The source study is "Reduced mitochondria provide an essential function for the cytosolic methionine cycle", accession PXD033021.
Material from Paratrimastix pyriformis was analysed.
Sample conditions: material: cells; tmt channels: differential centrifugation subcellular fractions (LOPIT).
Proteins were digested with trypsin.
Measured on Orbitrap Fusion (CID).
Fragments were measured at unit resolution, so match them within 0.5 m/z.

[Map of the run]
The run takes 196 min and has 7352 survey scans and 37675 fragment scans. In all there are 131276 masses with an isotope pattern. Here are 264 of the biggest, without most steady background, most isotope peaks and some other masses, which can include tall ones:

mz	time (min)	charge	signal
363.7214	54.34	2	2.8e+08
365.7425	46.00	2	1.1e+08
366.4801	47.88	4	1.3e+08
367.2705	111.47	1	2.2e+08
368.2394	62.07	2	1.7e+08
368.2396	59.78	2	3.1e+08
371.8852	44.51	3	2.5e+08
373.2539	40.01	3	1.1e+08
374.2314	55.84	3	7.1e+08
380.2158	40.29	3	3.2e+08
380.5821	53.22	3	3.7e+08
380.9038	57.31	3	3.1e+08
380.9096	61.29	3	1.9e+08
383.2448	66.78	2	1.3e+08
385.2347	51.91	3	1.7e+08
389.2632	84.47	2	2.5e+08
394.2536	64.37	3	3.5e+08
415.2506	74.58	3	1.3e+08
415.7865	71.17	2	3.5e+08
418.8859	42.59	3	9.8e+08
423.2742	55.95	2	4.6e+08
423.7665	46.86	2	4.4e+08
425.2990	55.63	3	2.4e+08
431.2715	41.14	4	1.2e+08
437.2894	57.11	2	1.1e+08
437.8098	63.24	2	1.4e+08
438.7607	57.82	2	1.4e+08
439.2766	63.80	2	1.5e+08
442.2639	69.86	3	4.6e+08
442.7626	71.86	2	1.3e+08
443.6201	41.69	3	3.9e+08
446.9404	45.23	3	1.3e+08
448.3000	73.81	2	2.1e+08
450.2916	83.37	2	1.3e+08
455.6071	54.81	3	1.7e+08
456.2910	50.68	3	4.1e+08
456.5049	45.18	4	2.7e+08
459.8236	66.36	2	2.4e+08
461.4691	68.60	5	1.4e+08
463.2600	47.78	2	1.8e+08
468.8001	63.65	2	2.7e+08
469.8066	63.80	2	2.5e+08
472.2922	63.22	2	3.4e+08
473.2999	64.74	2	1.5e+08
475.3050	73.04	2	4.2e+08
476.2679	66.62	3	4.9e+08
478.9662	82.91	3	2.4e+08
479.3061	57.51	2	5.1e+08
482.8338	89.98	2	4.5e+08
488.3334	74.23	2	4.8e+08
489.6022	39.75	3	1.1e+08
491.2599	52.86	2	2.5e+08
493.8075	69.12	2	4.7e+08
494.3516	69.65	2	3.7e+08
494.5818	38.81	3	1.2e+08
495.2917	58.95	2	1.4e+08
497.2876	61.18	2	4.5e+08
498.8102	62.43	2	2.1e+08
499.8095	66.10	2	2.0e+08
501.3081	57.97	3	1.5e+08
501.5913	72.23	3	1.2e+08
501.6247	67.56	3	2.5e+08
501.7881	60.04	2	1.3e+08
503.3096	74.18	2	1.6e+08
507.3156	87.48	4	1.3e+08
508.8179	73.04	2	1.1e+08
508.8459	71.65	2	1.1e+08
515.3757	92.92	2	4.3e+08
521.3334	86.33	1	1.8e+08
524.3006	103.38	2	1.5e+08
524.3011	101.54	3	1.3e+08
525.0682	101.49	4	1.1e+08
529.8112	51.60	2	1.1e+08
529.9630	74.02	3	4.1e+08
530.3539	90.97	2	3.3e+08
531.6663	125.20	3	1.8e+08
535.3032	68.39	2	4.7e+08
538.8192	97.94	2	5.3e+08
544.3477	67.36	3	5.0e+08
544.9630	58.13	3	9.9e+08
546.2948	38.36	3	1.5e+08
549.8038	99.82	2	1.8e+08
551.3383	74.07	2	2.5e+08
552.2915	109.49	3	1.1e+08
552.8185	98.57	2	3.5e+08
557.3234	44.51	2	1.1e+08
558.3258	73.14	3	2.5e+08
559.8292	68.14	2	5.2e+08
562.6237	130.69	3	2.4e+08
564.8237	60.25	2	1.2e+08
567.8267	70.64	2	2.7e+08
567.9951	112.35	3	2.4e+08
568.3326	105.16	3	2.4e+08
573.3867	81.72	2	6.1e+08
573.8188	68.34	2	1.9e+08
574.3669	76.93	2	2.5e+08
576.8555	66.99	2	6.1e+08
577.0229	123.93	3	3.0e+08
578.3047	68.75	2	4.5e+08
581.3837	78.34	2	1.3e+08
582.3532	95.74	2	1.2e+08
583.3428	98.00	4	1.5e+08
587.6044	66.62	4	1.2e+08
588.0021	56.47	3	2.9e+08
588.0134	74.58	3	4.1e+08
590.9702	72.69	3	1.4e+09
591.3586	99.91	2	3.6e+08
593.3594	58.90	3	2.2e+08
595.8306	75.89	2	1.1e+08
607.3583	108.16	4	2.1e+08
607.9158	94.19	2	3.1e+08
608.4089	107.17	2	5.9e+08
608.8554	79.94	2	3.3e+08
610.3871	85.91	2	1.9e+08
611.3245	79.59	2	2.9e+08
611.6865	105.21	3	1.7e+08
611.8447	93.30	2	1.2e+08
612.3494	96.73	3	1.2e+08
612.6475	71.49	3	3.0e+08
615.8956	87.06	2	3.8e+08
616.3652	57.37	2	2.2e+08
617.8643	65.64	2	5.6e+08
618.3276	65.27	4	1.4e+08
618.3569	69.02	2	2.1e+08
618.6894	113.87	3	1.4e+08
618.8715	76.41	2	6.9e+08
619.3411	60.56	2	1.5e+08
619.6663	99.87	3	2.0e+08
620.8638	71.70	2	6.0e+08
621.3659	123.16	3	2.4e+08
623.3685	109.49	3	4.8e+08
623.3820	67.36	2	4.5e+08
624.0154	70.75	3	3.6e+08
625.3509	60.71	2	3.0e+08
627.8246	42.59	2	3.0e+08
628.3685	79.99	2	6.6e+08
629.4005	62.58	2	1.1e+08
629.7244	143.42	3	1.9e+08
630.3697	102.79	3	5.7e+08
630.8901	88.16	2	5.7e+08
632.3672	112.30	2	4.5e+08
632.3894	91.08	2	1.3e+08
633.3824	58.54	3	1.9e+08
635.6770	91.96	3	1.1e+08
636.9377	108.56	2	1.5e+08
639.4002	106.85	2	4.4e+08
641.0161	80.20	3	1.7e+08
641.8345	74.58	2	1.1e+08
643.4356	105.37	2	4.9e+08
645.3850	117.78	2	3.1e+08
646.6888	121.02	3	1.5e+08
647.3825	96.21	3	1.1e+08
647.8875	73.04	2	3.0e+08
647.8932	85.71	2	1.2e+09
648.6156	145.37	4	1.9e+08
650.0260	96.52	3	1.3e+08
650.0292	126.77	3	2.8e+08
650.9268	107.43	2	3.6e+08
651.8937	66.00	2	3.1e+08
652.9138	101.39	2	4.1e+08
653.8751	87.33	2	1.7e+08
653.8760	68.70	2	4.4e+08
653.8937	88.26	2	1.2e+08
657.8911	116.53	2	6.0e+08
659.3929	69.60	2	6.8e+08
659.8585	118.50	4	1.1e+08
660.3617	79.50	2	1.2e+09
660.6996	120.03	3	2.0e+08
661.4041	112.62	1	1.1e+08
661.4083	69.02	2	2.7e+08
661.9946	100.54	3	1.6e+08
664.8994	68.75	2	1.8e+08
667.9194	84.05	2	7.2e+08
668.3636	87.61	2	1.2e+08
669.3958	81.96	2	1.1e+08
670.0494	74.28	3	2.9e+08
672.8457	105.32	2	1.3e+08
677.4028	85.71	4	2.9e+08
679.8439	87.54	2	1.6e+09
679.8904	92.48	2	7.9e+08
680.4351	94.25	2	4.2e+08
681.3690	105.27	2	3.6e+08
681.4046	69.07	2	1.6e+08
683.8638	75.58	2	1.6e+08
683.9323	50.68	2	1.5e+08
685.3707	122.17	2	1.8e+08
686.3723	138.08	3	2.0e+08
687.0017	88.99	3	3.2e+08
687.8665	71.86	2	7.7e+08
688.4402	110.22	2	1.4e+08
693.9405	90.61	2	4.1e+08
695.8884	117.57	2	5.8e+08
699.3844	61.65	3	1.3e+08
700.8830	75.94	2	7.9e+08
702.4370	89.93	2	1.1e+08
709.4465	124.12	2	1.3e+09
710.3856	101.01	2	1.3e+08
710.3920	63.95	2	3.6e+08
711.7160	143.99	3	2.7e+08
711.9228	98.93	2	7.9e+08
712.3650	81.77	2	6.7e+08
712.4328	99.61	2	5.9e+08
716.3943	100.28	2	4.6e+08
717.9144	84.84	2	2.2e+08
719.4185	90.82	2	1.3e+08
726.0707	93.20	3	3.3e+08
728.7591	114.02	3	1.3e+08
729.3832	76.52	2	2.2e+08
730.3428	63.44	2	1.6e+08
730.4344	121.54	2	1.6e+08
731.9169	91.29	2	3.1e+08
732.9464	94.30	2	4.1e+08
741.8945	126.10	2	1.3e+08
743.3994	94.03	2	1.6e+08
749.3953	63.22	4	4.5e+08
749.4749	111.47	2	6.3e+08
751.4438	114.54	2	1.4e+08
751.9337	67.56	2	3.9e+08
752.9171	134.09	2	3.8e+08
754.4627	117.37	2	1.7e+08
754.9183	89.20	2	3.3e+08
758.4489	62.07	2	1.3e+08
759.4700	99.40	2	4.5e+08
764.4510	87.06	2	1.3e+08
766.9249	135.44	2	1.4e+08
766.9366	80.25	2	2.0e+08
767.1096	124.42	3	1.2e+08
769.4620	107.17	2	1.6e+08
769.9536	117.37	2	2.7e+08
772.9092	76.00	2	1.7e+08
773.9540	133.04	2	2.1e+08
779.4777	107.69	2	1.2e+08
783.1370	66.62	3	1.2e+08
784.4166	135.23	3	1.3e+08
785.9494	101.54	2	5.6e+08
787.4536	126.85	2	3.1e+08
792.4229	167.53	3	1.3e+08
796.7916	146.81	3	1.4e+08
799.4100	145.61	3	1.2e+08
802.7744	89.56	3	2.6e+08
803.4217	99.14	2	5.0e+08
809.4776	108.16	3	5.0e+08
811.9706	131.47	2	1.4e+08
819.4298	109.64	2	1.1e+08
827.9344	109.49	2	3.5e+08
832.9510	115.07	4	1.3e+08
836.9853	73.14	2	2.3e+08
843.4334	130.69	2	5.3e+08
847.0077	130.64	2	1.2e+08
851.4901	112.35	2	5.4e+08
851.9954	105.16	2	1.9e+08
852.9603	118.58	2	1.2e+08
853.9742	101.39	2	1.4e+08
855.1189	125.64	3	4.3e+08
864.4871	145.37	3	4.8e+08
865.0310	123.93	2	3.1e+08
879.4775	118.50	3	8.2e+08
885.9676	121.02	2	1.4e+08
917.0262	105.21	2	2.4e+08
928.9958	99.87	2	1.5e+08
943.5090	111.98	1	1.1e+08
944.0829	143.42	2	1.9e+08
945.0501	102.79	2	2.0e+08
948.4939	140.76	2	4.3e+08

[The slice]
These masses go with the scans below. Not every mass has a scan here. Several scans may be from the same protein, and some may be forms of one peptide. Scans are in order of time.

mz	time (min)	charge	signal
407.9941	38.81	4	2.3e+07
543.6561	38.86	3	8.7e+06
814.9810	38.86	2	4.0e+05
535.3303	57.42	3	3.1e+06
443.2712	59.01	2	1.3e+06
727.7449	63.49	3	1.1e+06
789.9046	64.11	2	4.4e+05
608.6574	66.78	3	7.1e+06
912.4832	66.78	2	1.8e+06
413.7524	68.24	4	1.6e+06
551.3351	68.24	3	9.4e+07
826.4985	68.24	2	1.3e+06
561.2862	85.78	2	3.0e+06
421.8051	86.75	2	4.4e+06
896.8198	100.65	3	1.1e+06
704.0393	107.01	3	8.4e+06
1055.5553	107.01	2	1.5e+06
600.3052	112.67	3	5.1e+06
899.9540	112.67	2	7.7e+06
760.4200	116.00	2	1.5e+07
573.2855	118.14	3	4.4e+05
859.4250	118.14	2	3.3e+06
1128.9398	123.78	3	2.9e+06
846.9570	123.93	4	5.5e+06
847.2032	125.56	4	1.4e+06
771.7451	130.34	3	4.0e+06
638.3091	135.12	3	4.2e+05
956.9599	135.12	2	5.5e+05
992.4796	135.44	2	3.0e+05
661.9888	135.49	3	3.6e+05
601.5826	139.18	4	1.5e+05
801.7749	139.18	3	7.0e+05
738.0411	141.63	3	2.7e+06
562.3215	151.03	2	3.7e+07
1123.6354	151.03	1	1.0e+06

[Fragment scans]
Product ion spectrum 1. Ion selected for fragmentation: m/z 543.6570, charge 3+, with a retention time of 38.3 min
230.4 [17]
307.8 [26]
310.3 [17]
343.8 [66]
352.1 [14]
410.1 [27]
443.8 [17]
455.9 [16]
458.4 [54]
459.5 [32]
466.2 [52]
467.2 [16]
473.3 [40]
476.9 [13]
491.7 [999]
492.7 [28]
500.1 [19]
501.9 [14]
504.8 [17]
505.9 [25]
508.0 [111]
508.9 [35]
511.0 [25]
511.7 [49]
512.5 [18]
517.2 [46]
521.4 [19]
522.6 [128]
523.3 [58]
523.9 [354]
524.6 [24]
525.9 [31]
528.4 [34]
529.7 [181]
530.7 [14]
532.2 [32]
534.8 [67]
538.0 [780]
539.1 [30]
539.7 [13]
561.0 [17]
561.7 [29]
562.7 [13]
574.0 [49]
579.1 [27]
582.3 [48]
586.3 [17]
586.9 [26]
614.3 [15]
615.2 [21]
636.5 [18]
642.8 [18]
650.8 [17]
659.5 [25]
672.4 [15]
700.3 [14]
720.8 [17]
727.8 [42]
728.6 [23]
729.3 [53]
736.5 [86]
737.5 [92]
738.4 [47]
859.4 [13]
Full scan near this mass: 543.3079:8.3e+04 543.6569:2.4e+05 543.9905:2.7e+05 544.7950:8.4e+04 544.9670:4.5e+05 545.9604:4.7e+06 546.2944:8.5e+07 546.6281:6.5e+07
Shortlist:
* (tmt)-VERPAGAPRPPPR - very high, 98%
Peak annotations:
* 466.2 = y4
* 508.0 = y10^2
* 458.4 = b2
* 582.3 = b9^2
* 538.0 = prec-H2O^3
* 467.2 = y4 isotope

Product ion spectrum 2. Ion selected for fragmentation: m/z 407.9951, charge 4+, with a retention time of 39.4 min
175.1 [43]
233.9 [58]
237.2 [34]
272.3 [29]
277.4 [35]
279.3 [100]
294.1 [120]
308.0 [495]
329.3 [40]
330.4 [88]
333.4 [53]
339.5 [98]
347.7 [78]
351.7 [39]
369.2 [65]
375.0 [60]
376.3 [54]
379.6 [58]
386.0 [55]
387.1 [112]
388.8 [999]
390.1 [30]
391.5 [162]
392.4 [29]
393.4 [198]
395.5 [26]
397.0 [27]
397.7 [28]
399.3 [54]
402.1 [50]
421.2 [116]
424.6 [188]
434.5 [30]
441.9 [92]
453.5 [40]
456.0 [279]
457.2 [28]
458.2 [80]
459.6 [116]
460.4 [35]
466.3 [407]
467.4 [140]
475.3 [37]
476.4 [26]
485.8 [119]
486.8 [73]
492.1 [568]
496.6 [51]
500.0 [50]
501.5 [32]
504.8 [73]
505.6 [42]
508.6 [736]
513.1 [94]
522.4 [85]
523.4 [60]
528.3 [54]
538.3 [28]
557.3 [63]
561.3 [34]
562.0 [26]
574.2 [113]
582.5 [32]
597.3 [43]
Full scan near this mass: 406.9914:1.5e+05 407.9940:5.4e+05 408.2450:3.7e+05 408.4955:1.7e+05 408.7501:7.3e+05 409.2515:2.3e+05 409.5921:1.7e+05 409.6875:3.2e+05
Shortlist:
* (tmt)-VERPAGAPRPPPR - very high, 99%
Peak annotations:
* 175.1 = y1
* 272.3 = y2
* 369.2 = y3
* 466.3 = y4
* 424.6 = y8^2
* 508.6 = y10^2
* 339.5 = y10^3
* 329.3 = b1
* 458.2 = b2
* 308.0 = b3^2
* 456.0 = b7^2
* 388.8 = b9^3
* 421.2 = b10^3
* 485.8 = b12^3
* 467.4 = y4 isotope

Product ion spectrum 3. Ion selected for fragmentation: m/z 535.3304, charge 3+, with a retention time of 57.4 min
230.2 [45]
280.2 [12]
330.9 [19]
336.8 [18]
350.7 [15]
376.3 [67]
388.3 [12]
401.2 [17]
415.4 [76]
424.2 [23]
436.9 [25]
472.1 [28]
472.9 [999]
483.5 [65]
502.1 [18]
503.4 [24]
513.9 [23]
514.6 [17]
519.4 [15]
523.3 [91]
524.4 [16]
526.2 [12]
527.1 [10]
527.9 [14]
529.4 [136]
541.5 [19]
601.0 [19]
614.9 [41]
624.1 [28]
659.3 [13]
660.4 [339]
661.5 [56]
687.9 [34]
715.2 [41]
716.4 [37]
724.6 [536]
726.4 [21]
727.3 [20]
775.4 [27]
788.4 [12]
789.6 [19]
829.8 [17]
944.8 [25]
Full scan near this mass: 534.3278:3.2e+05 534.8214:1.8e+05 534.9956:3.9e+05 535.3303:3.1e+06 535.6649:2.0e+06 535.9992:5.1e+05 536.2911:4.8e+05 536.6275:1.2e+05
Shortlist:
* (tmt)-K(tmt)IEDHFK(tmt) - very high, 99%
Peak annotations:
* 376.3 = y1
* 523.3 = y2
* 660.4 = y3
* 775.4 = y4
* 415.4 = b3^2
* 472.9 = b4^2
* 614.9 = b6^2
* 529.4 = prec-H2O^3
* 524.4 = y2 isotope
* 661.5 = y3 isotope

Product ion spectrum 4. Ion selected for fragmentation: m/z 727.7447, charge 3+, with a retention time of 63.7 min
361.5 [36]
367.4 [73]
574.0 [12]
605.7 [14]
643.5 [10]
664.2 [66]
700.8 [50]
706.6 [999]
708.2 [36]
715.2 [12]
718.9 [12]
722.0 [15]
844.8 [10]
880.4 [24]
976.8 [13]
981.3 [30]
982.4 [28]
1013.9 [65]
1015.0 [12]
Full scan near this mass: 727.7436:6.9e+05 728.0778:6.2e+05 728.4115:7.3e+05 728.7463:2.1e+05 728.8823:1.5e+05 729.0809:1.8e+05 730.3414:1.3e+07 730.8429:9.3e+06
Shortlist:
* (tmt)-EAAAAAASVSQM(ox)DK(tmt)K(tmt) - low, 60%
* other - low, 40%
Peak annotations:
* 367.4 = y2^2

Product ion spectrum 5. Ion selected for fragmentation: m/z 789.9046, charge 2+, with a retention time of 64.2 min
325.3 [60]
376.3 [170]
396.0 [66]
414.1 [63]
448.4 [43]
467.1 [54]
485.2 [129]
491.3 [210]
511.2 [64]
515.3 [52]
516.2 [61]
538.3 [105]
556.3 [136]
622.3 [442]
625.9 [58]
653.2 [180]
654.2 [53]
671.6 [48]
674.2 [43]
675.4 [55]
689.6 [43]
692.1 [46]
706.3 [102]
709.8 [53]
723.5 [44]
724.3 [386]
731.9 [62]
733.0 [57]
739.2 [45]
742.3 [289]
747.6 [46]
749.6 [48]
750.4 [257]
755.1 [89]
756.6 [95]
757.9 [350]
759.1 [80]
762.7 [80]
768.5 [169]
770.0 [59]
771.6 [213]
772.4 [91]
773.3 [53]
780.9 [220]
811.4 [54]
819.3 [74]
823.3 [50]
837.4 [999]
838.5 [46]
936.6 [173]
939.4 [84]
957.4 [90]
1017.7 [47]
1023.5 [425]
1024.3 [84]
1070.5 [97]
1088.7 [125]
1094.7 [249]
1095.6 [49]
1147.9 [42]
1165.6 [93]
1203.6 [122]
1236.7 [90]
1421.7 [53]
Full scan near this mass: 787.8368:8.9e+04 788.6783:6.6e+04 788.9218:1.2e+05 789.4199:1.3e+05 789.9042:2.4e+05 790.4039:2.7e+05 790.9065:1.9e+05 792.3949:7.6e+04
Shortlist:
* EAAAAAASVSQMDK(tmt) - very high, 99%
Peak annotations:
* 376.3 = y1
* 491.3 = y2
* 622.3 = y3
* 750.4 = y4
* 837.4 = y5
* 936.6 = y6
* 1023.5 = y7
* 1094.7 = y8
* 1165.6 = y9
* 1236.7 = y10
* 414.1 = b5
* 485.2 = b6
* 556.3 = b7
* 742.3 = b9
* 957.4 = b11
* 1203.6 = b13
* 819.3 = y5-H2O
* 325.3 = b4-H2O
* 467.1 = b6-H2O
* 538.3 = b7-H2O
* 724.3 = b9-H2O
* 811.4 = b10-H2O
* 939.4 = b11-H2O
* 1070.5 = b12-H2O
* 780.9 = prec-H2O^2
* 838.5 = y5 isotope
* 1024.3 = y7 isotope
* 1095.6 = y8 isotope

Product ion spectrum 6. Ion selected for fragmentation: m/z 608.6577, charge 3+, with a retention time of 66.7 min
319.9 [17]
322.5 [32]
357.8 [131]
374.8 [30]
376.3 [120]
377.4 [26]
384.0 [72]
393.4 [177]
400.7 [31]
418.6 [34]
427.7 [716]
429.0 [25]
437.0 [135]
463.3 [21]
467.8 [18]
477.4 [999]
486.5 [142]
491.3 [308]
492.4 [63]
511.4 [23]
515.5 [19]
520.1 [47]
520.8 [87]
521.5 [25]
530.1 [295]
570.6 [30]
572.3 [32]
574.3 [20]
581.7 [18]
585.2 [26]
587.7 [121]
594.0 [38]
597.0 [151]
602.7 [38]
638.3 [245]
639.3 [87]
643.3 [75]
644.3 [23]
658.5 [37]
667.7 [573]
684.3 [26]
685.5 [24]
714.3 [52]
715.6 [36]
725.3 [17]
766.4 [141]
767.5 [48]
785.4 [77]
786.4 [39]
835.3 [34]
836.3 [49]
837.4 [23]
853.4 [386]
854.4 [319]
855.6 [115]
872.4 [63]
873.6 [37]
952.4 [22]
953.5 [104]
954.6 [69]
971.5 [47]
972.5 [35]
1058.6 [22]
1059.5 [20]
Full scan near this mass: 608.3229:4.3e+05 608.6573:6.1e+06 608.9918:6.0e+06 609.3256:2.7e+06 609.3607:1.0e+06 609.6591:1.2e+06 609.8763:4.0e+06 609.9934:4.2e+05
Shortlist:
* (tmt)-EAAAAAASVSQM(ox)DK(tmt) - very high, 99%
Peak annotations:
* 376.3 = y1
* 491.3 = y2
* 638.3 = y3
* 766.4 = y4
* 853.4 = y5
* 952.4 = y6
* 572.3 = b4
* 643.3 = b5
* 714.3 = b6
* 357.8 = b6^2
* 785.4 = b7
* 393.4 = b7^2
* 872.4 = b8
* 437.0 = b8^2
* 971.5 = b9
* 486.5 = b9^2
* 1058.6 = b10
* 530.1 = b10^2
* 667.7 = b12^2
* 835.3 = y5-H2O
* 836.3 = y5-NH3
* 953.5 = b9-H2O
* 477.4 = b9-H2O^2
* 427.7 = b8-H2O^2 or y5^2
* 377.4 = y1 isotope
* 492.4 = y2 isotope
* 639.3 = y3 isotope
* 644.3 = b5 isotope
* 786.4 = b7 isotope
* 837.4 = y5-NH3 isotope
* 873.6 = b8 isotope
* 954.6 = b9-H2O isotope
* 972.5 = b9 isotope

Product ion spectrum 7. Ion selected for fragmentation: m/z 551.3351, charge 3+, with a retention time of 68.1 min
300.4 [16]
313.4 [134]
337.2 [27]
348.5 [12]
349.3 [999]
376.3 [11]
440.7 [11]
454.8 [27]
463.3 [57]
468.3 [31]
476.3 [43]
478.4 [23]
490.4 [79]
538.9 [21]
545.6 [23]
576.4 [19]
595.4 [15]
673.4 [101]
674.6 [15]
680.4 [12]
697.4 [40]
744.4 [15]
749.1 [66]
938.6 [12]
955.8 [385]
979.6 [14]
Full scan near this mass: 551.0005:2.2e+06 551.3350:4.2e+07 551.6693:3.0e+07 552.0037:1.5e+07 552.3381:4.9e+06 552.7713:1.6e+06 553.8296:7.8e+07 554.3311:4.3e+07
Shortlist:
* (tmt)-RVPDPNAPLSK(tmt) - very high, 99%
Peak annotations:
* 376.3 = y1
* 463.3 = y2
* 576.4 = y3
* 673.4 = y4
* 337.2 = y4^2
* 955.8 = y7
* 478.4 = y7^2
* 697.4 = b4
* 349.3 = b4^2
* 454.8 = b6^2
* 979.6 = b7
* 490.4 = b7^2
* 538.9 = b8^2
* 468.3 = b2-NH3
* 545.6 = prec-H2O^3
* 674.6 = y4 isotope

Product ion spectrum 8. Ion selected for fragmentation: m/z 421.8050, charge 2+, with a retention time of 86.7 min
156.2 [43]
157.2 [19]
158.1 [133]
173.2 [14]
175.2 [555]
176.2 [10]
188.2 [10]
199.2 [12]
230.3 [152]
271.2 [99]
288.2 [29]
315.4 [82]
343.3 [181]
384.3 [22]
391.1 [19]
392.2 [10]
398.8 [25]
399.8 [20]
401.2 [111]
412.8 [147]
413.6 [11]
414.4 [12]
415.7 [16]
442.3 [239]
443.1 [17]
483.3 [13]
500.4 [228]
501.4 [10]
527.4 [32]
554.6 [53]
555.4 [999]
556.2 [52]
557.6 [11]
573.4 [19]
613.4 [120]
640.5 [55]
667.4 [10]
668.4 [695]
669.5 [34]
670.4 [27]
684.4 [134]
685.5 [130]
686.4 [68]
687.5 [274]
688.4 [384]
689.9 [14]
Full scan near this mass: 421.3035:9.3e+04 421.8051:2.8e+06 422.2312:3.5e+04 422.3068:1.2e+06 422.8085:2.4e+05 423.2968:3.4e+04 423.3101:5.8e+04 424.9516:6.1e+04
Shortlist: none found

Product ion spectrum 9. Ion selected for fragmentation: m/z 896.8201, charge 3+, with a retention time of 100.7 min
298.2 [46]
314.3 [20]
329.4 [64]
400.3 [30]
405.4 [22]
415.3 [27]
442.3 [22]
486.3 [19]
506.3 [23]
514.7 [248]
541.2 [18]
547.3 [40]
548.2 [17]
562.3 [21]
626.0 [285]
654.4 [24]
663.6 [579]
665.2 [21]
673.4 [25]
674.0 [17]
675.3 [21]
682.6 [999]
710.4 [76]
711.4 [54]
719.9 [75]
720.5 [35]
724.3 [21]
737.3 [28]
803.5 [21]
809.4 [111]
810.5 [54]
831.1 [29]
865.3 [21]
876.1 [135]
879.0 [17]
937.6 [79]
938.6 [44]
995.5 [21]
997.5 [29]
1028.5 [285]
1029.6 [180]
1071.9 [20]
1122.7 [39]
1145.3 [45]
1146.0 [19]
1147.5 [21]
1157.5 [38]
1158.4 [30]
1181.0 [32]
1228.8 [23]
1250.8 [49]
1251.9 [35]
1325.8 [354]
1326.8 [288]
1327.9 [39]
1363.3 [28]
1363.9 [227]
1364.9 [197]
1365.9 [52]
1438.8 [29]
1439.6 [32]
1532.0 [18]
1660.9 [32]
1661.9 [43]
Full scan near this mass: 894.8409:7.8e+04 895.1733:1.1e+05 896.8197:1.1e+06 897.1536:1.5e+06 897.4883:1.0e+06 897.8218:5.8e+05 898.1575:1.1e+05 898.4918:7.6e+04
Shortlist:
* (tmt)-GQVPVVQGQQLPAEPQQQFAGPR - very high, 99%
Peak annotations:
* 400.3 = y4
* 547.3 = y5
* 675.3 = y6
* 803.5 = y7
* 1028.5 = y9
* 1157.5 = y10
* 1228.8 = y11
* 1325.8 = y12
* 663.6 = y12^2
* 1438.8 = y13
* 719.9 = y13^2
* 415.3 = b2
* 710.4 = b5
* 809.4 = b6
* 937.6 = b7
* 1122.7 = b9
* 1250.8 = b10
* 626.0 = b10^2
* 1363.9 = b11
* 682.6 = b11^2
* 1532.0 = b13
* 1660.9 = b14
* 831.1 = b14^2
* 1071.9 = b18^2
* 1145.3 = b19^2
* 514.7 = y9^2 or b3
* 548.2 = y5 isotope
* 810.5 = b6 isotope
* 938.6 = b7 isotope
* 1029.6 = y9 isotope
* 1158.4 = y10 isotope
* 1251.9 = b10 isotope
* 1326.8 = y12 isotope
* 1364.9 = b11 isotope
* 1439.6 = y13 isotope

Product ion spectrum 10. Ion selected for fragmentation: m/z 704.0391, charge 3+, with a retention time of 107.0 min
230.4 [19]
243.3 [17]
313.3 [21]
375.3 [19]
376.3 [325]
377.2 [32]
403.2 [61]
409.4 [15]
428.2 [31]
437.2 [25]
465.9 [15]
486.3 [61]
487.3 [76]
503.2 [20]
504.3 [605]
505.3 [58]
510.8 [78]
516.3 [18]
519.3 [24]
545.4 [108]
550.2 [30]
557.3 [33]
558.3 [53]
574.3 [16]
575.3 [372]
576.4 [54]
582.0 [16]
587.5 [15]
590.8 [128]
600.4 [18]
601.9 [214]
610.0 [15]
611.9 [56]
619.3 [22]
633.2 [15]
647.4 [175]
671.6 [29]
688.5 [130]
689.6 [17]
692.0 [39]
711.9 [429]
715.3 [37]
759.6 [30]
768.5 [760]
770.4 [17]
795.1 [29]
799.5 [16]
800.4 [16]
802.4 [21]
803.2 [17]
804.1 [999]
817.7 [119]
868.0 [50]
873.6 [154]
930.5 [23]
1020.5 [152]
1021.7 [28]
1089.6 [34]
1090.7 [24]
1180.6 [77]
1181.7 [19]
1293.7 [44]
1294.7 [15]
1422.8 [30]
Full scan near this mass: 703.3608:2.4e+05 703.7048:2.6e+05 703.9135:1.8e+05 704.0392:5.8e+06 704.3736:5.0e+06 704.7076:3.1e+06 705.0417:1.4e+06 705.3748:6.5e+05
Shortlist:
* (tmt)-ANANDSAFC(cam)IELAQK(tmt) - very high, 99%
Peak annotations:
* 376.3 = y1
* 504.3 = y2
* 575.3 = y3
* 688.5 = y4
* 817.7 = y5
* 930.5 = y6
* 619.3 = y8^2
* 486.3 = b3
* 600.4 = b4
* 715.3 = b5
* 802.4 = b6
* 873.6 = b7
* 437.2 = b7^2
* 1020.5 = b8
* 510.8 = b8^2
* 1180.6 = b9
* 590.8 = b9^2
* 1293.7 = b10
* 647.4 = b10^2
* 1422.8 = b11
* 711.9 = b11^2
* 768.5 = b12^2
* 804.1 = b13^2
* 868.0 = b14^2
* 487.3 = y2-NH3
* 558.3 = y3-NH3
* 428.2 = b7-H2O^2
* 759.6 = b12-H2O^2
* 795.1 = b13-H2O^2
* 377.2 = y1 isotope
* 505.3 = y2 isotope
* 576.4 = y3 isotope
* 689.6 = y4 isotope
* 1021.7 = b8 isotope
* 1181.7 = b9 isotope
* 1294.7 = b10 isotope

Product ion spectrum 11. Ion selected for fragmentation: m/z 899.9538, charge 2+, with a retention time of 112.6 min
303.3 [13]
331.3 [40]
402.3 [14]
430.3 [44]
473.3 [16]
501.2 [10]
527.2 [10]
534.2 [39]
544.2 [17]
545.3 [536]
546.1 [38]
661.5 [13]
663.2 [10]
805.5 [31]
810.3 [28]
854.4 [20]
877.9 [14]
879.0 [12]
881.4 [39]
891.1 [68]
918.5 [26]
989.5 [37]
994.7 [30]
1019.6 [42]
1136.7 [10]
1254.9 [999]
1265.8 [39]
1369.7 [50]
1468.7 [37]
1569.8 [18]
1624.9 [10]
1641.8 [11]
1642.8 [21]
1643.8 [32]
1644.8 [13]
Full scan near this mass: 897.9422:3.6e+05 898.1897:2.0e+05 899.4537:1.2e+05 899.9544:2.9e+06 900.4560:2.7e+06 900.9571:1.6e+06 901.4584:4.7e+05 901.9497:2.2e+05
Shortlist:
* (tmt)-TVDPYLAFEC(cam)AGAR - very high, 99%
Peak annotations:
* 534.2 = y5
* 663.2 = y6
* 810.3 = y7
* 881.4 = y8
* 1369.7 = y12
* 331.3 = b1
* 430.3 = b2
* 545.3 = b3
* 805.5 = b5
* 918.5 = b6
* 989.5 = b7
* 1265.8 = b9
* 1624.9 = b13
* 402.3 = a2
* 891.1 = prec-H2O^2
* 546.1 = b3 isotope

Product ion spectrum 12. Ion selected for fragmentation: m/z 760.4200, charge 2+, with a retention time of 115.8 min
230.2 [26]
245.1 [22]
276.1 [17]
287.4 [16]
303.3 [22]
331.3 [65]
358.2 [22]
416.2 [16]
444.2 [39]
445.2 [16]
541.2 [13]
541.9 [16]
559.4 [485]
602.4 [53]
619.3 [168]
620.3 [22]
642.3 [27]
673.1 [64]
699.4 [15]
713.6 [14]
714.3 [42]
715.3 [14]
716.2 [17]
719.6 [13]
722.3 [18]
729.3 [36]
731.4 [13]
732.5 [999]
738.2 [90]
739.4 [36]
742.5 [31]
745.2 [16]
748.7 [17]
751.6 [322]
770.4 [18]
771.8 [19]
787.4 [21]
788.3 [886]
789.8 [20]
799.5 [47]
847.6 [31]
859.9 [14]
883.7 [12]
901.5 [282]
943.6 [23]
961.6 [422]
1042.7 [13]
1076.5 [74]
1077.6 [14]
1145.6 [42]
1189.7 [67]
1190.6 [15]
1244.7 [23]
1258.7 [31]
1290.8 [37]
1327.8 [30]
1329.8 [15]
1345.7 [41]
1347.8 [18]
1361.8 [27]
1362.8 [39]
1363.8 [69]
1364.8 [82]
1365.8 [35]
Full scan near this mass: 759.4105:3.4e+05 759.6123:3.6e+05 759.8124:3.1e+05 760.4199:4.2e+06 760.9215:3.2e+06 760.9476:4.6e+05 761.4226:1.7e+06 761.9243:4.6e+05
Shortlist:
* (tmt)-TIDNDIPFISR - very high, 99%
Peak annotations:
* 619.3 = y5
* 732.5 = y6
* 847.6 = y7
* 961.6 = y8
* 1076.5 = y9
* 1189.7 = y10
* 331.3 = b1
* 444.2 = b2
* 559.4 = b3
* 788.3 = b5
* 901.5 = b6
* 1145.6 = b8
* 1258.7 = b9
* 1345.7 = b10
* 245.1 = y2-NH3
* 358.2 = y3-NH3
* 602.4 = y5-NH3
* 943.6 = y8-H2O
* 770.4 = b5-H2O
* 1327.8 = b10-H2O
* 303.3 = a1
* 751.6 = prec-H2O^2
* 445.2 = b2 isotope
* 620.3 = y5 isotope
* 1077.6 = y9 isotope
* 1190.6 = y10 isotope

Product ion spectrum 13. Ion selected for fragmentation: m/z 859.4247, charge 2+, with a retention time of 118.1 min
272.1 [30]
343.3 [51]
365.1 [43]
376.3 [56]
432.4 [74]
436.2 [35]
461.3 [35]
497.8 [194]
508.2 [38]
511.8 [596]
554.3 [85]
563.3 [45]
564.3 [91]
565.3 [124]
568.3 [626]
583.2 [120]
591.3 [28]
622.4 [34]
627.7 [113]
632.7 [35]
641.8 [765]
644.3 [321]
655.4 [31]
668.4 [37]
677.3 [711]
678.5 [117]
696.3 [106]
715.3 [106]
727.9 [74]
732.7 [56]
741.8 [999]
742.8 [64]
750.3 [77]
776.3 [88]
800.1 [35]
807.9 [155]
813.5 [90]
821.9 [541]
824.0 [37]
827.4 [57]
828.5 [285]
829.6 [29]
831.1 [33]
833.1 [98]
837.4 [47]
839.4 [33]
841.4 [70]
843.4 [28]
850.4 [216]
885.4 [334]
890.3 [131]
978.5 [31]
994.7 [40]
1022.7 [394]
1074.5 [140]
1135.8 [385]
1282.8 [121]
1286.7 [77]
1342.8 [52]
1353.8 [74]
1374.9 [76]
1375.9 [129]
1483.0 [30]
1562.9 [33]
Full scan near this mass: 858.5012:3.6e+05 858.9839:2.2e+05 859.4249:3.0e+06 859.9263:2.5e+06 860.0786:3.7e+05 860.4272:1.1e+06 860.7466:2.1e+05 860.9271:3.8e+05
Shortlist:
* (tmt)-TTPDALGHLFAEC(cam)G - very high, 99%
Peak annotations:
* 365.1 = y3
* 436.2 = y4
* 583.2 = y5
* 696.3 = y6
* 833.1 = y7
* 890.3 = y8
* 1074.5 = y10
* 1286.7 = y12
* 644.3 = b4
* 715.3 = b5
* 828.5 = b6
* 885.4 = b7
* 1022.7 = b8
* 511.8 = b8^2
* 568.3 = b9^2
* 1282.8 = b10
* 641.8 = b10^2
* 1353.8 = b11
* 677.3 = b11^2
* 741.8 = b12^2
* 821.9 = b13^2
* 850.4 = prec-H2O^2
* 829.6 = b6 isotope

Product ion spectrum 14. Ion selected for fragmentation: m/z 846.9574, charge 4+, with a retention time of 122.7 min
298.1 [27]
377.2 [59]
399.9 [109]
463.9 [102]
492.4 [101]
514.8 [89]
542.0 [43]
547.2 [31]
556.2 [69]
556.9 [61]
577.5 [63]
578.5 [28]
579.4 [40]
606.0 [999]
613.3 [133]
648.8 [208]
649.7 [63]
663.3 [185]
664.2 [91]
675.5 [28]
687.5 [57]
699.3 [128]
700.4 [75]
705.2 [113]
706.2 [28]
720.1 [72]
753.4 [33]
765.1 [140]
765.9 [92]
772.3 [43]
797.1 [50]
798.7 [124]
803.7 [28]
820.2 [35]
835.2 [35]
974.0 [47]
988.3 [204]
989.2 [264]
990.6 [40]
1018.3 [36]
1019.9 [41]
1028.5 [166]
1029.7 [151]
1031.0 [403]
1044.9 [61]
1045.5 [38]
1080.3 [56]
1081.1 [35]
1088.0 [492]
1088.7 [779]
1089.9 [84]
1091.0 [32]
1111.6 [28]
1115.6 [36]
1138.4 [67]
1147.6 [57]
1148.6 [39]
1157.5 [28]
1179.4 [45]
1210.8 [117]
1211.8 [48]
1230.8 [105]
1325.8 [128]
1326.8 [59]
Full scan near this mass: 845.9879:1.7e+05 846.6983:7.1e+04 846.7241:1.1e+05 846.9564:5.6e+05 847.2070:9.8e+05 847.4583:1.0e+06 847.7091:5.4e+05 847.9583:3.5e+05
Against scan 9, the neutral mass is about 696.36 Da heavier. Shared peaks include that scan's y5, y6, y9, y10, y12, y12^2 and y13^2. Shifted by that mass, divided by the ion's charge: scan 9's b2 to 1111.6 (b8 here), b10^2 to 974.0 (b16^2 here), b11^2 to 1031.0 (b17^2 here).
Shortlist:
* (tmt)-FPPQVQGQVPVVQGQQLPAEPQQQFAGPR - high, 90%
Peak annotations:
* 547.2 = y5
* 675.5 = y6
* 1028.5 = y9
* 514.8 = y9^2
* 1157.5 = y10
* 579.4 = y10^2
* 1325.8 = y12
* 663.3 = y12^2
* 720.1 = y13^2
* 1088.0 = y20^2
* 377.2 = b1
* 699.3 = b4
* 798.7 = b5
* 463.9 = b6^2
* 492.4 = b7^2
* 1111.6 = b8
* 1210.8 = b9
* 606.0 = b9^2
* 974.0 = b16^2
* 1031.0 = b17^2
* 700.4 = b4 isotope
* 1211.8 = b9 isotope
* 1326.8 = y12 isotope

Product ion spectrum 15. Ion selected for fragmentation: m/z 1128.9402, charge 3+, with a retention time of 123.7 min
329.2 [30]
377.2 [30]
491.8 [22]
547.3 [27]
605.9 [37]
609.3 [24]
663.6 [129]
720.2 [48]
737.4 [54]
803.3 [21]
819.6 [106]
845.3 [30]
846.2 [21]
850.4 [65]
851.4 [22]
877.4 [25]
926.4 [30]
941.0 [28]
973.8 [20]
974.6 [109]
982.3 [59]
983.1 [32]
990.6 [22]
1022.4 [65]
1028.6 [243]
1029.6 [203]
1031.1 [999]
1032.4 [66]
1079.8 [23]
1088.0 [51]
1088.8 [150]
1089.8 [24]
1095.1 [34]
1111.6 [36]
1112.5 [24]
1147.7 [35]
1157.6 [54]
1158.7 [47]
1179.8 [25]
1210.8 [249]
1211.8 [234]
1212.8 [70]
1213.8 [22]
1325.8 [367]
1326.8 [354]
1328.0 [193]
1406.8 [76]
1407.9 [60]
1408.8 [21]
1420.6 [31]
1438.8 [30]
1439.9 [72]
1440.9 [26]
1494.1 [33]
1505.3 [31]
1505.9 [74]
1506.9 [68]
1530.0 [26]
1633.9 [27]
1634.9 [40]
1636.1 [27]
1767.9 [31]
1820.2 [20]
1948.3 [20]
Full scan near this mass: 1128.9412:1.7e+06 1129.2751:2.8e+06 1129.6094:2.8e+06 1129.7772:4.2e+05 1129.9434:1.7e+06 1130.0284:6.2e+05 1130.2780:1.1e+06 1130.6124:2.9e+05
Same neutral mass as scan 14, in a different charge state. Recurring here: scan 14's b8, b9, y5, y9, y10, y12, y12^2 and y20^2.
Shortlist:
* (tmt)-FPPQVQGQVPVVQGQQLPAEPQQQFAGPR - very high, 99%
Peak annotations:
* 329.2 = y3
* 547.3 = y5
* 803.3 = y7
* 1028.6 = y9
* 1157.6 = y10
* 1325.8 = y12
* 663.6 = y12^2
* 1438.8 = y13
* 1088.0 = y20^2
* 377.2 = b1
* 1111.6 = b8
* 1210.8 = b9
* 1406.8 = b11
* 1505.9 = b12
* 1633.9 = b13
* 1112.5 = b8 isotope
* 1158.7 = y10 isotope
* 1211.8 = b9 isotope
* 1326.8 = y12 isotope
* 1506.9 = b12 isotope

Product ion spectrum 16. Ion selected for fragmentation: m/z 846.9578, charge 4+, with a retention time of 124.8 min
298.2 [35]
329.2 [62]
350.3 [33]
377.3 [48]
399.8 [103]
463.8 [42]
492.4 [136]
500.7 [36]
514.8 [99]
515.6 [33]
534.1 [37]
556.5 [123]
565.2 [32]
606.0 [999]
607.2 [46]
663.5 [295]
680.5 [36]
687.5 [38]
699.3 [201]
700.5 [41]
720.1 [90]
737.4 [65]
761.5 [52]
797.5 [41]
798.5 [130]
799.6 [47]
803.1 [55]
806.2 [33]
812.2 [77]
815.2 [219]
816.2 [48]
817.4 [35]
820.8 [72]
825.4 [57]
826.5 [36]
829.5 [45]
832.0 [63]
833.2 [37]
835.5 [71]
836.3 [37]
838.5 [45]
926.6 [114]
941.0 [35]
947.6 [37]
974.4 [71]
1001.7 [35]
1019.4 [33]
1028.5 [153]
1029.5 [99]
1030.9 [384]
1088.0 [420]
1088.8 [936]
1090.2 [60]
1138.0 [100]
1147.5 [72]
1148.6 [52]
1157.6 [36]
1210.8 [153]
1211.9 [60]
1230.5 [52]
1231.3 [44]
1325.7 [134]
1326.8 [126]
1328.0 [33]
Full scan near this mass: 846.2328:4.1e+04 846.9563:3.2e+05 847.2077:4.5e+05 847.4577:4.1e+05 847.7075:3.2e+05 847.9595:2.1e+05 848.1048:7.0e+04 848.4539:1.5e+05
The same precursor as scan 14, but 2 min later. Shared peaks include scan 14's b17^2, y9, y9^2, y10, y12, y12^2, y13^2 and y20^2.
Shortlist:
* (tmt)-FPPQVQGQVPVVQGQQLPAEPQQQFAGPR - high, 90%
Peak annotations:
* 329.2 = y3
* 1028.5 = y9
* 514.8 = y9^2
* 1157.6 = y10
* 1325.7 = y12
* 663.5 = y12^2
* 720.1 = y13^2
* 1088.0 = y20^2
* 1138.0 = y21^2
* 377.3 = b1
* 699.3 = b4
* 798.5 = b5
* 399.8 = b5^2
* 926.6 = b6
* 492.4 = b7^2
* 556.5 = b8^2
* 1210.8 = b9
* 606.0 = b9^2
* 1030.9 = b17^2
* 700.5 = b4 isotope
* 799.6 = b5 isotope
* 1029.5 = y9 isotope
* 1211.9 = b9 isotope
* 1326.8 = y12 isotope

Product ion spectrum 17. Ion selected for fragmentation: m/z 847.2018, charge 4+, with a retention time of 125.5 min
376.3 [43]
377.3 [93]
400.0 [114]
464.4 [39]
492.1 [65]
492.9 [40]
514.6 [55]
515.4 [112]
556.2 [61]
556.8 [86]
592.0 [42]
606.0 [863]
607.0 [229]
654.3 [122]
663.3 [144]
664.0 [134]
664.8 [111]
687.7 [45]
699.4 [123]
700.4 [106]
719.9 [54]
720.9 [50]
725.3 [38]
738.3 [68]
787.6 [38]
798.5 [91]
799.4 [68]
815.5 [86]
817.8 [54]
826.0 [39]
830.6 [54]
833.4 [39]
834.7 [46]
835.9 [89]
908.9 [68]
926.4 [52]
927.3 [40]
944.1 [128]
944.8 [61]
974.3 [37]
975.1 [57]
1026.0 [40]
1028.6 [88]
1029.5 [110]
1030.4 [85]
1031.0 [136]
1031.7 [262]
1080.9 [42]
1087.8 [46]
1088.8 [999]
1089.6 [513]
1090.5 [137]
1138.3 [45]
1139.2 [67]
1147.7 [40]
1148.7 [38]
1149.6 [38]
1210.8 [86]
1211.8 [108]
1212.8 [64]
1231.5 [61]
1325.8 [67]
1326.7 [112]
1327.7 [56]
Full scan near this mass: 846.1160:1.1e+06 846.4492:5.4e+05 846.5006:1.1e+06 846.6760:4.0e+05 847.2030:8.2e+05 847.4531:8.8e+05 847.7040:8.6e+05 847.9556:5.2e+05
Shortlist:
* (tmt)-FPPQVQGQVPVVQ(deam)GQQLPAEPQQQFAGPR - very low, 30%
* (tmt)-FPPQVQGQVPVVQGQQ(deam)LPAEPQQQFAGPR - very low, 25%
* (tmt)-FPPQVQGQVPVVQGQ(deam)QLPAEPQQQFAGPR - very low, 20%
* other - very low, 25%
Peak annotations, assuming the first:
* 1028.6 = y9
* 1325.8 = y12
* 663.3 = y12^2
* 719.9 = y13^2
* 1088.8 = y20^2
* 1138.3 = y21^2
* 377.3 = b1
* 699.4 = b4
* 798.5 = b5
* 400.0 = b5^2
* 926.4 = b6
* 1210.8 = b9
* 606.0 = b9^2
* 1031.0 = b17^2 or y19-H2O^2

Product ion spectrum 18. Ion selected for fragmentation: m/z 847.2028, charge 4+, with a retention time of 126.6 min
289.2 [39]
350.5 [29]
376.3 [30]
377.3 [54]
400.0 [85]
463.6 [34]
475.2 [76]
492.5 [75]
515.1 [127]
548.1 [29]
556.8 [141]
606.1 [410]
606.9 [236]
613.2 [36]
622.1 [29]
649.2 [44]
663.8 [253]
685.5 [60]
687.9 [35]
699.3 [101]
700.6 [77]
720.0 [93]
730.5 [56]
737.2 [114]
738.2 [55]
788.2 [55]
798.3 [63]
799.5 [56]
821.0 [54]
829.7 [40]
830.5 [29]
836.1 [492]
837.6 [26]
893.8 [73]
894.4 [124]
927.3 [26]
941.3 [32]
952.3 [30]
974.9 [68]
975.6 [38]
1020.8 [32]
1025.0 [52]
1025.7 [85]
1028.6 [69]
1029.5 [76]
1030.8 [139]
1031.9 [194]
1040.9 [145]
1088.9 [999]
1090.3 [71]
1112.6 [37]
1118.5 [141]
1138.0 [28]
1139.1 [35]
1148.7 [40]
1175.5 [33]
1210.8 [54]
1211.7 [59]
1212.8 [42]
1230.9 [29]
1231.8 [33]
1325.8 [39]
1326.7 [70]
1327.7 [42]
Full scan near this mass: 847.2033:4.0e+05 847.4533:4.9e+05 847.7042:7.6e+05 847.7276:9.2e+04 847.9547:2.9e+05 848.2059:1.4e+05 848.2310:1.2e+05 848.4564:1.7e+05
Shortlist:
* (tmt)-FPPQVQGQVPVVQGQQLPAEPQQ(deam)QFAGPR - very low, 15%
* (tmt)-FPPQVQGQVPVVQGQQLPAEPQ(deam)QQFAGPR - very low, 15%
* (tmt)-FPPQVQGQVPVVQGQQLPAEPQQQ(deam)FAGPR - very low, 15%
* (tmt)-FPPQ(deam)VQGQVPVVQGQQLPAEPQQQFAGPR - very low, 10%
* other - low, 45%
Peak annotations, assuming the first:
* 1029.5 = y9
* 515.1 = y9^2
* 1326.7 = y12
* 663.8 = y12^2
* 1088.9 = y20^2
* 1138.0 = y21^2
* 377.3 = b1
* 699.3 = b4
* 798.3 = b5
* 1210.8 = b9
* 606.1 = b9^2
* 1030.8 = b17^2
* 400.0 = y4 or b5^2
* 1327.7 = y12 isotope

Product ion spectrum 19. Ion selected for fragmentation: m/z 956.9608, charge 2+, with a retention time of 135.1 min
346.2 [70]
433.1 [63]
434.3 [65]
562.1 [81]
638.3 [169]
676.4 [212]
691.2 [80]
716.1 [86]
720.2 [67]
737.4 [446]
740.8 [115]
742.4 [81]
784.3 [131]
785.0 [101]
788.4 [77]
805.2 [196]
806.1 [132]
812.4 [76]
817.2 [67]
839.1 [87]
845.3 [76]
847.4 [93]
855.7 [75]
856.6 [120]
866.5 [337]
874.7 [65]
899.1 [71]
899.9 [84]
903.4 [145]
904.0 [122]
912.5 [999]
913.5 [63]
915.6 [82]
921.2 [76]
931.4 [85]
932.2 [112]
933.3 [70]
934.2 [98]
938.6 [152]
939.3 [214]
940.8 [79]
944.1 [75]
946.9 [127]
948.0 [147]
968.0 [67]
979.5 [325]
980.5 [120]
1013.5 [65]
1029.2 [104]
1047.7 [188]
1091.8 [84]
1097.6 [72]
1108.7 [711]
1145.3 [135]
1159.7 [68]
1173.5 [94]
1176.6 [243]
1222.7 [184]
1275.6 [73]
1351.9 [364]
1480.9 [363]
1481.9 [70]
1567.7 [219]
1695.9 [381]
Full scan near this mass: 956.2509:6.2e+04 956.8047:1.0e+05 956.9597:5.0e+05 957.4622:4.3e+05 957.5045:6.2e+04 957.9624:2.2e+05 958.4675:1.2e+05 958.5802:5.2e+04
Shortlist:
* (tmt)-GFGFVELENEESQQA - very high, 99%
Peak annotations:
* 346.2 = y3
* 433.1 = y4
* 562.1 = y5
* 691.2 = y6
* 805.2 = y7
* 934.2 = y8
* 1047.7 = y9
* 1176.6 = y10
* 1275.6 = y11
* 434.3 = b2
* 638.3 = b4
* 737.4 = b5
* 866.5 = b6
* 979.5 = b7
* 1108.7 = b8
* 1222.7 = b9
* 1351.9 = b10
* 1480.9 = b11
* 1567.7 = b12
* 1695.9 = b13
* 788.4 = y7-NH3
* 948.0 = prec-H2O^2
* 806.1 = y7 isotope
* 980.5 = b7 isotope
* 1481.9 = b11 isotope

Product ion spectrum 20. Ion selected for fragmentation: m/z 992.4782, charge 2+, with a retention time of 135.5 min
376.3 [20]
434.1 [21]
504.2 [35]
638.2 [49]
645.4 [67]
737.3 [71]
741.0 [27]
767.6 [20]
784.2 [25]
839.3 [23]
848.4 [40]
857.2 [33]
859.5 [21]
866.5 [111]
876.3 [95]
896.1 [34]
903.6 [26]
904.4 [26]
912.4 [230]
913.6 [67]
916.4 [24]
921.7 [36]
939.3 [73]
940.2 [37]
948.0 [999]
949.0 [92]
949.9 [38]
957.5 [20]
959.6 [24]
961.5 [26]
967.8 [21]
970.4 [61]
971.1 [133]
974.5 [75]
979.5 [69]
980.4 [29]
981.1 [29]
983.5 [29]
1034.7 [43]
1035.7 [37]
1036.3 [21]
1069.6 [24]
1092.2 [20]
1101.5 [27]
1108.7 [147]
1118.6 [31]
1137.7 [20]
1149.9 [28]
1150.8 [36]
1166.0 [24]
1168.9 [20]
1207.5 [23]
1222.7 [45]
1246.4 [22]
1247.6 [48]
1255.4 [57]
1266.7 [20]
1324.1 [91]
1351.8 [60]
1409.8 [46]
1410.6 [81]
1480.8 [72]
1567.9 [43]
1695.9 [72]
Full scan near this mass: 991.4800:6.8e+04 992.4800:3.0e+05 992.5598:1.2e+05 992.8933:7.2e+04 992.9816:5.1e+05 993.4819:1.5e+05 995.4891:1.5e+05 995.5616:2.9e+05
Against scan 19, the neutral mass is about 71.03 Da heavier. Shared peaks include that scan's b6, b7, b8, b9, b10, b11, b12 and b13. Shifted by that mass: scan 19's y4 to 504.2 (y5 here), y7 to 876.3 (y8 here), y9 to 1118.6 (y10 here), y10 to 1247.6 (y11 here).
Shortlist:
* (tmt)-GFGFVELENEESQQAA - very high, 99%
Peak annotations:
* 504.2 = y5
* 876.3 = y8
* 1118.6 = y10
* 1247.6 = y11
* 737.3 = b5
* 866.5 = b6
* 979.5 = b7
* 1108.7 = b8
* 1222.7 = b9
* 1351.8 = b10
* 1480.8 = b11
* 1567.9 = b12
* 1695.9 = b13
* 859.5 = y8-NH3
* 1101.5 = y10-NH3
* 848.4 = b6-H2O
* 961.5 = b7-H2O
* 980.4 = b7 isotope

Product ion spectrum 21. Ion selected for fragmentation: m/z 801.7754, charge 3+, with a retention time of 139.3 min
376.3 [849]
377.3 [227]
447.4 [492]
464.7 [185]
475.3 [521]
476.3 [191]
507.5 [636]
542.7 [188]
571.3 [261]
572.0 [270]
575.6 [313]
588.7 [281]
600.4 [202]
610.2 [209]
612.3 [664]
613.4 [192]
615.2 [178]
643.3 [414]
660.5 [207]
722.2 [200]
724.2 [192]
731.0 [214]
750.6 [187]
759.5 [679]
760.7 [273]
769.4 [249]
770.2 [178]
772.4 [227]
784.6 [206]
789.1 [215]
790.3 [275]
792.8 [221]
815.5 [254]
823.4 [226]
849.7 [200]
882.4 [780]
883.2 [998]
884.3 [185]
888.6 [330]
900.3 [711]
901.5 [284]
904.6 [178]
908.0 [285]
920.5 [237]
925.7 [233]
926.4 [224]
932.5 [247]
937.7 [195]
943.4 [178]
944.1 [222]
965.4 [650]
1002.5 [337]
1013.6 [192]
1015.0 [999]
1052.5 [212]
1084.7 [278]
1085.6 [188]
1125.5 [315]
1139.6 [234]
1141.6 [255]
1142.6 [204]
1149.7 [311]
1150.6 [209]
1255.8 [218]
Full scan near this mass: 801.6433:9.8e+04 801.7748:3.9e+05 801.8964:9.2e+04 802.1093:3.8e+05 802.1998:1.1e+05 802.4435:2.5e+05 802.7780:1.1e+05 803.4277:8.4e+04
Shortlist:
* (tmt)-ALNDEQLAGLFNEFHVK(tmt) - very high, 99%
Peak annotations:
* 376.3 = y1
* 475.3 = y2
* 612.3 = y3
* 759.5 = y4
* 888.6 = y5
* 1002.5 = y6
* 1149.7 = y7
* 575.6 = y7^2
* 660.5 = y9^2
* 1052.5 = y16^2
* 643.3 = b4
* 772.4 = b5
* 900.3 = b6
* 1013.6 = b7
* 1084.7 = b8
* 542.7 = b8^2
* 1141.6 = b9
* 571.3 = b9^2
* 965.4 = b15^2
* 1015.0 = b16^2
* 882.4 = b6-H2O
* 377.3 = y1 isotope
* 476.3 = y2 isotope
* 613.4 = y3 isotope
* 1085.6 = b8 isotope
* 1142.6 = b9 isotope
* 1150.6 = y7 isotope

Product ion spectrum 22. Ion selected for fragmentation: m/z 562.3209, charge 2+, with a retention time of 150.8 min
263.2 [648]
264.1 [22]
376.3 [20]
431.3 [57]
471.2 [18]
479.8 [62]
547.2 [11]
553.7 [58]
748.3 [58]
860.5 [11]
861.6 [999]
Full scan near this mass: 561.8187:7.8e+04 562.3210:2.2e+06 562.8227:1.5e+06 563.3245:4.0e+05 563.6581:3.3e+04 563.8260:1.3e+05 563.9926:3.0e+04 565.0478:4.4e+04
Shortlist:
* (tmt)-VFASNLPF - high, 85%
* other - very low, 15%
Peak annotations:
* 263.2 = y2
* 376.3 = y3
* 748.3 = b5
* 861.6 = b6

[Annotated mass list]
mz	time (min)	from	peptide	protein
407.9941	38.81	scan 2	(tmt)-VERPAGAPRPPPR	Single-stranded TG1-3 DNA-binding protein (A0ABQ8UKZ5)
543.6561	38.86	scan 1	(tmt)-VERPAGAPRPPPR	Single-stranded TG1-3 DNA-binding protein (A0ABQ8UKZ5)
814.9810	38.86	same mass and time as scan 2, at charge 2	(tmt)-VERPAGAPRPPPR	Single-stranded TG1-3 DNA-binding protein (A0ABQ8UKZ5)
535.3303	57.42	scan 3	(tmt)-K(tmt)IEDHFK(tmt)	Pyrophosphate:fructose 6-phosphate phosphotransferase (A0ABQ8UHM6)
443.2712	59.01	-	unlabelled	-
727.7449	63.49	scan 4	(tmt)-EAAAAAASVSQM(ox)DK(tmt)K(tmt) (uncertain)	Single-stranded TG1-3 DNA-binding protein (A0ABQ8UKZ5), if the peptide is right
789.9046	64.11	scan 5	EAAAAAASVSQMDK(tmt)	Single-stranded TG1-3 DNA-binding protein (A0ABQ8UKZ5)
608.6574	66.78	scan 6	(tmt)-EAAAAAASVSQM(ox)DK(tmt)	Single-stranded TG1-3 DNA-binding protein (A0ABQ8UKZ5)
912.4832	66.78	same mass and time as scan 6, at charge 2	(tmt)-EAAAAAASVSQM(ox)DK(tmt)	Single-stranded TG1-3 DNA-binding protein (A0ABQ8UKZ5)
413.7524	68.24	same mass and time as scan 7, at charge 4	(tmt)-RVPDPNAPLSK(tmt)	Single-stranded TG1-3 DNA-binding protein (A0ABQ8UKZ5)
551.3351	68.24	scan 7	(tmt)-RVPDPNAPLSK(tmt)	Single-stranded TG1-3 DNA-binding protein (A0ABQ8UKZ5)
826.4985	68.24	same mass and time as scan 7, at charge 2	(tmt)-RVPDPNAPLSK(tmt)	Single-stranded TG1-3 DNA-binding protein (A0ABQ8UKZ5)
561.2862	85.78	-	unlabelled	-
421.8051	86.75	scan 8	unlabelled	-
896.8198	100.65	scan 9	(tmt)-GQVPVVQGQQLPAEPQQQFAGPR	Single-stranded TG1-3 DNA-binding protein (A0ABQ8UKZ5)
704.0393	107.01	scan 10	(tmt)-ANANDSAFC(cam)IELAQK(tmt)	Pyrophosphate:fructose 6-phosphate phosphotransferase (A0ABQ8UHM6)
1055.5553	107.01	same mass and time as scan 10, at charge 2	(tmt)-ANANDSAFC(cam)IELAQK(tmt)	Pyrophosphate:fructose 6-phosphate phosphotransferase (A0ABQ8UHM6)
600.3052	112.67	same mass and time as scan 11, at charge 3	(tmt)-TVDPYLAFEC(cam)AGAR	Pyrophosphate:fructose 6-phosphate phosphotransferase (A0ABQ8UHM6)
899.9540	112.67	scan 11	(tmt)-TVDPYLAFEC(cam)AGAR	Pyrophosphate:fructose 6-phosphate phosphotransferase (A0ABQ8UHM6)
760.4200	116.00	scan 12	(tmt)-TIDNDIPFISR	Pyrophosphate:fructose 6-phosphate phosphotransferase (A0ABQ8UHM6)
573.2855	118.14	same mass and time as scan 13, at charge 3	(tmt)-TTPDALGHLFAEC(cam)G	Single-stranded TG1-3 DNA-binding protein (A0ABQ8UKZ5)
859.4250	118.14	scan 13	(tmt)-TTPDALGHLFAEC(cam)G	Single-stranded TG1-3 DNA-binding protein (A0ABQ8UKZ5)
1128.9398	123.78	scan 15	(tmt)-FPPQVQGQVPVVQGQQLPAEPQQQFAGPR	Single-stranded TG1-3 DNA-binding protein (A0ABQ8UKZ5)
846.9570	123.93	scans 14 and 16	(tmt)-FPPQVQGQVPVVQGQQLPAEPQQQFAGPR	Single-stranded TG1-3 DNA-binding protein (A0ABQ8UKZ5)
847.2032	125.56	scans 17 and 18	(tmt)-FPPQVQGQVPVVQ(deam)GQQLPAEPQQQFAGPR (only a guess)	Single-stranded TG1-3 DNA-binding protein (A0ABQ8UKZ5), if the peptide is right
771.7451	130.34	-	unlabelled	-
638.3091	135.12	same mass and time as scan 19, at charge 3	(tmt)-GFGFVELENEESQQA	Single-stranded TG1-3 DNA-binding protein (A0ABQ8UKZ5)
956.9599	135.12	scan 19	(tmt)-GFGFVELENEESQQA	Single-stranded TG1-3 DNA-binding protein (A0ABQ8UKZ5)
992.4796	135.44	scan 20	(tmt)-GFGFVELENEESQQAA	Single-stranded TG1-3 DNA-binding protein (A0ABQ8UKZ5)
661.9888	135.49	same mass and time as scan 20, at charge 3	(tmt)-GFGFVELENEESQQAA	Single-stranded TG1-3 DNA-binding protein (A0ABQ8UKZ5)
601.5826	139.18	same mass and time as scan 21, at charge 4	(tmt)-ALNDEQLAGLFNEFHVK(tmt)	Single-stranded TG1-3 DNA-binding protein (A0ABQ8UKZ5)
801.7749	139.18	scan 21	(tmt)-ALNDEQLAGLFNEFHVK(tmt)	Single-stranded TG1-3 DNA-binding protein (A0ABQ8UKZ5)
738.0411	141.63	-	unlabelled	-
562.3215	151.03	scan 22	(tmt)-VFASNLPF	Single-stranded TG1-3 DNA-binding protein (A0ABQ8UKZ5)
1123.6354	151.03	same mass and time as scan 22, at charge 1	(tmt)-VFASNLPF	Single-stranded TG1-3 DNA-binding protein (A0ABQ8UKZ5)

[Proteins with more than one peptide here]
- Scans 1, 2, 5, 6, 7, 9, 13, 14, 15, 16, 19, 20, 21 and 22: 10 peptides of Single-stranded TG1-3 DNA-binding protein (PAPYR_3937, A0ABQ8UKZ5). These scans cover residues 14-27, 51-64, 81-93, 106-134, 154-164, 167-191 and 205-220 of its 274 residues. Scans 4, 17 and 18 may belong here too.
- Scans 3, 10, 11 and 12: 4 peptides of Pyrophosphate:fructose 6-phosphate phosphotransferase (PAPYR_7759, A0ABQ8UHM6). These scans cover residues 121-134, 271-281, 504-510 and 532-546 of its 599 residues.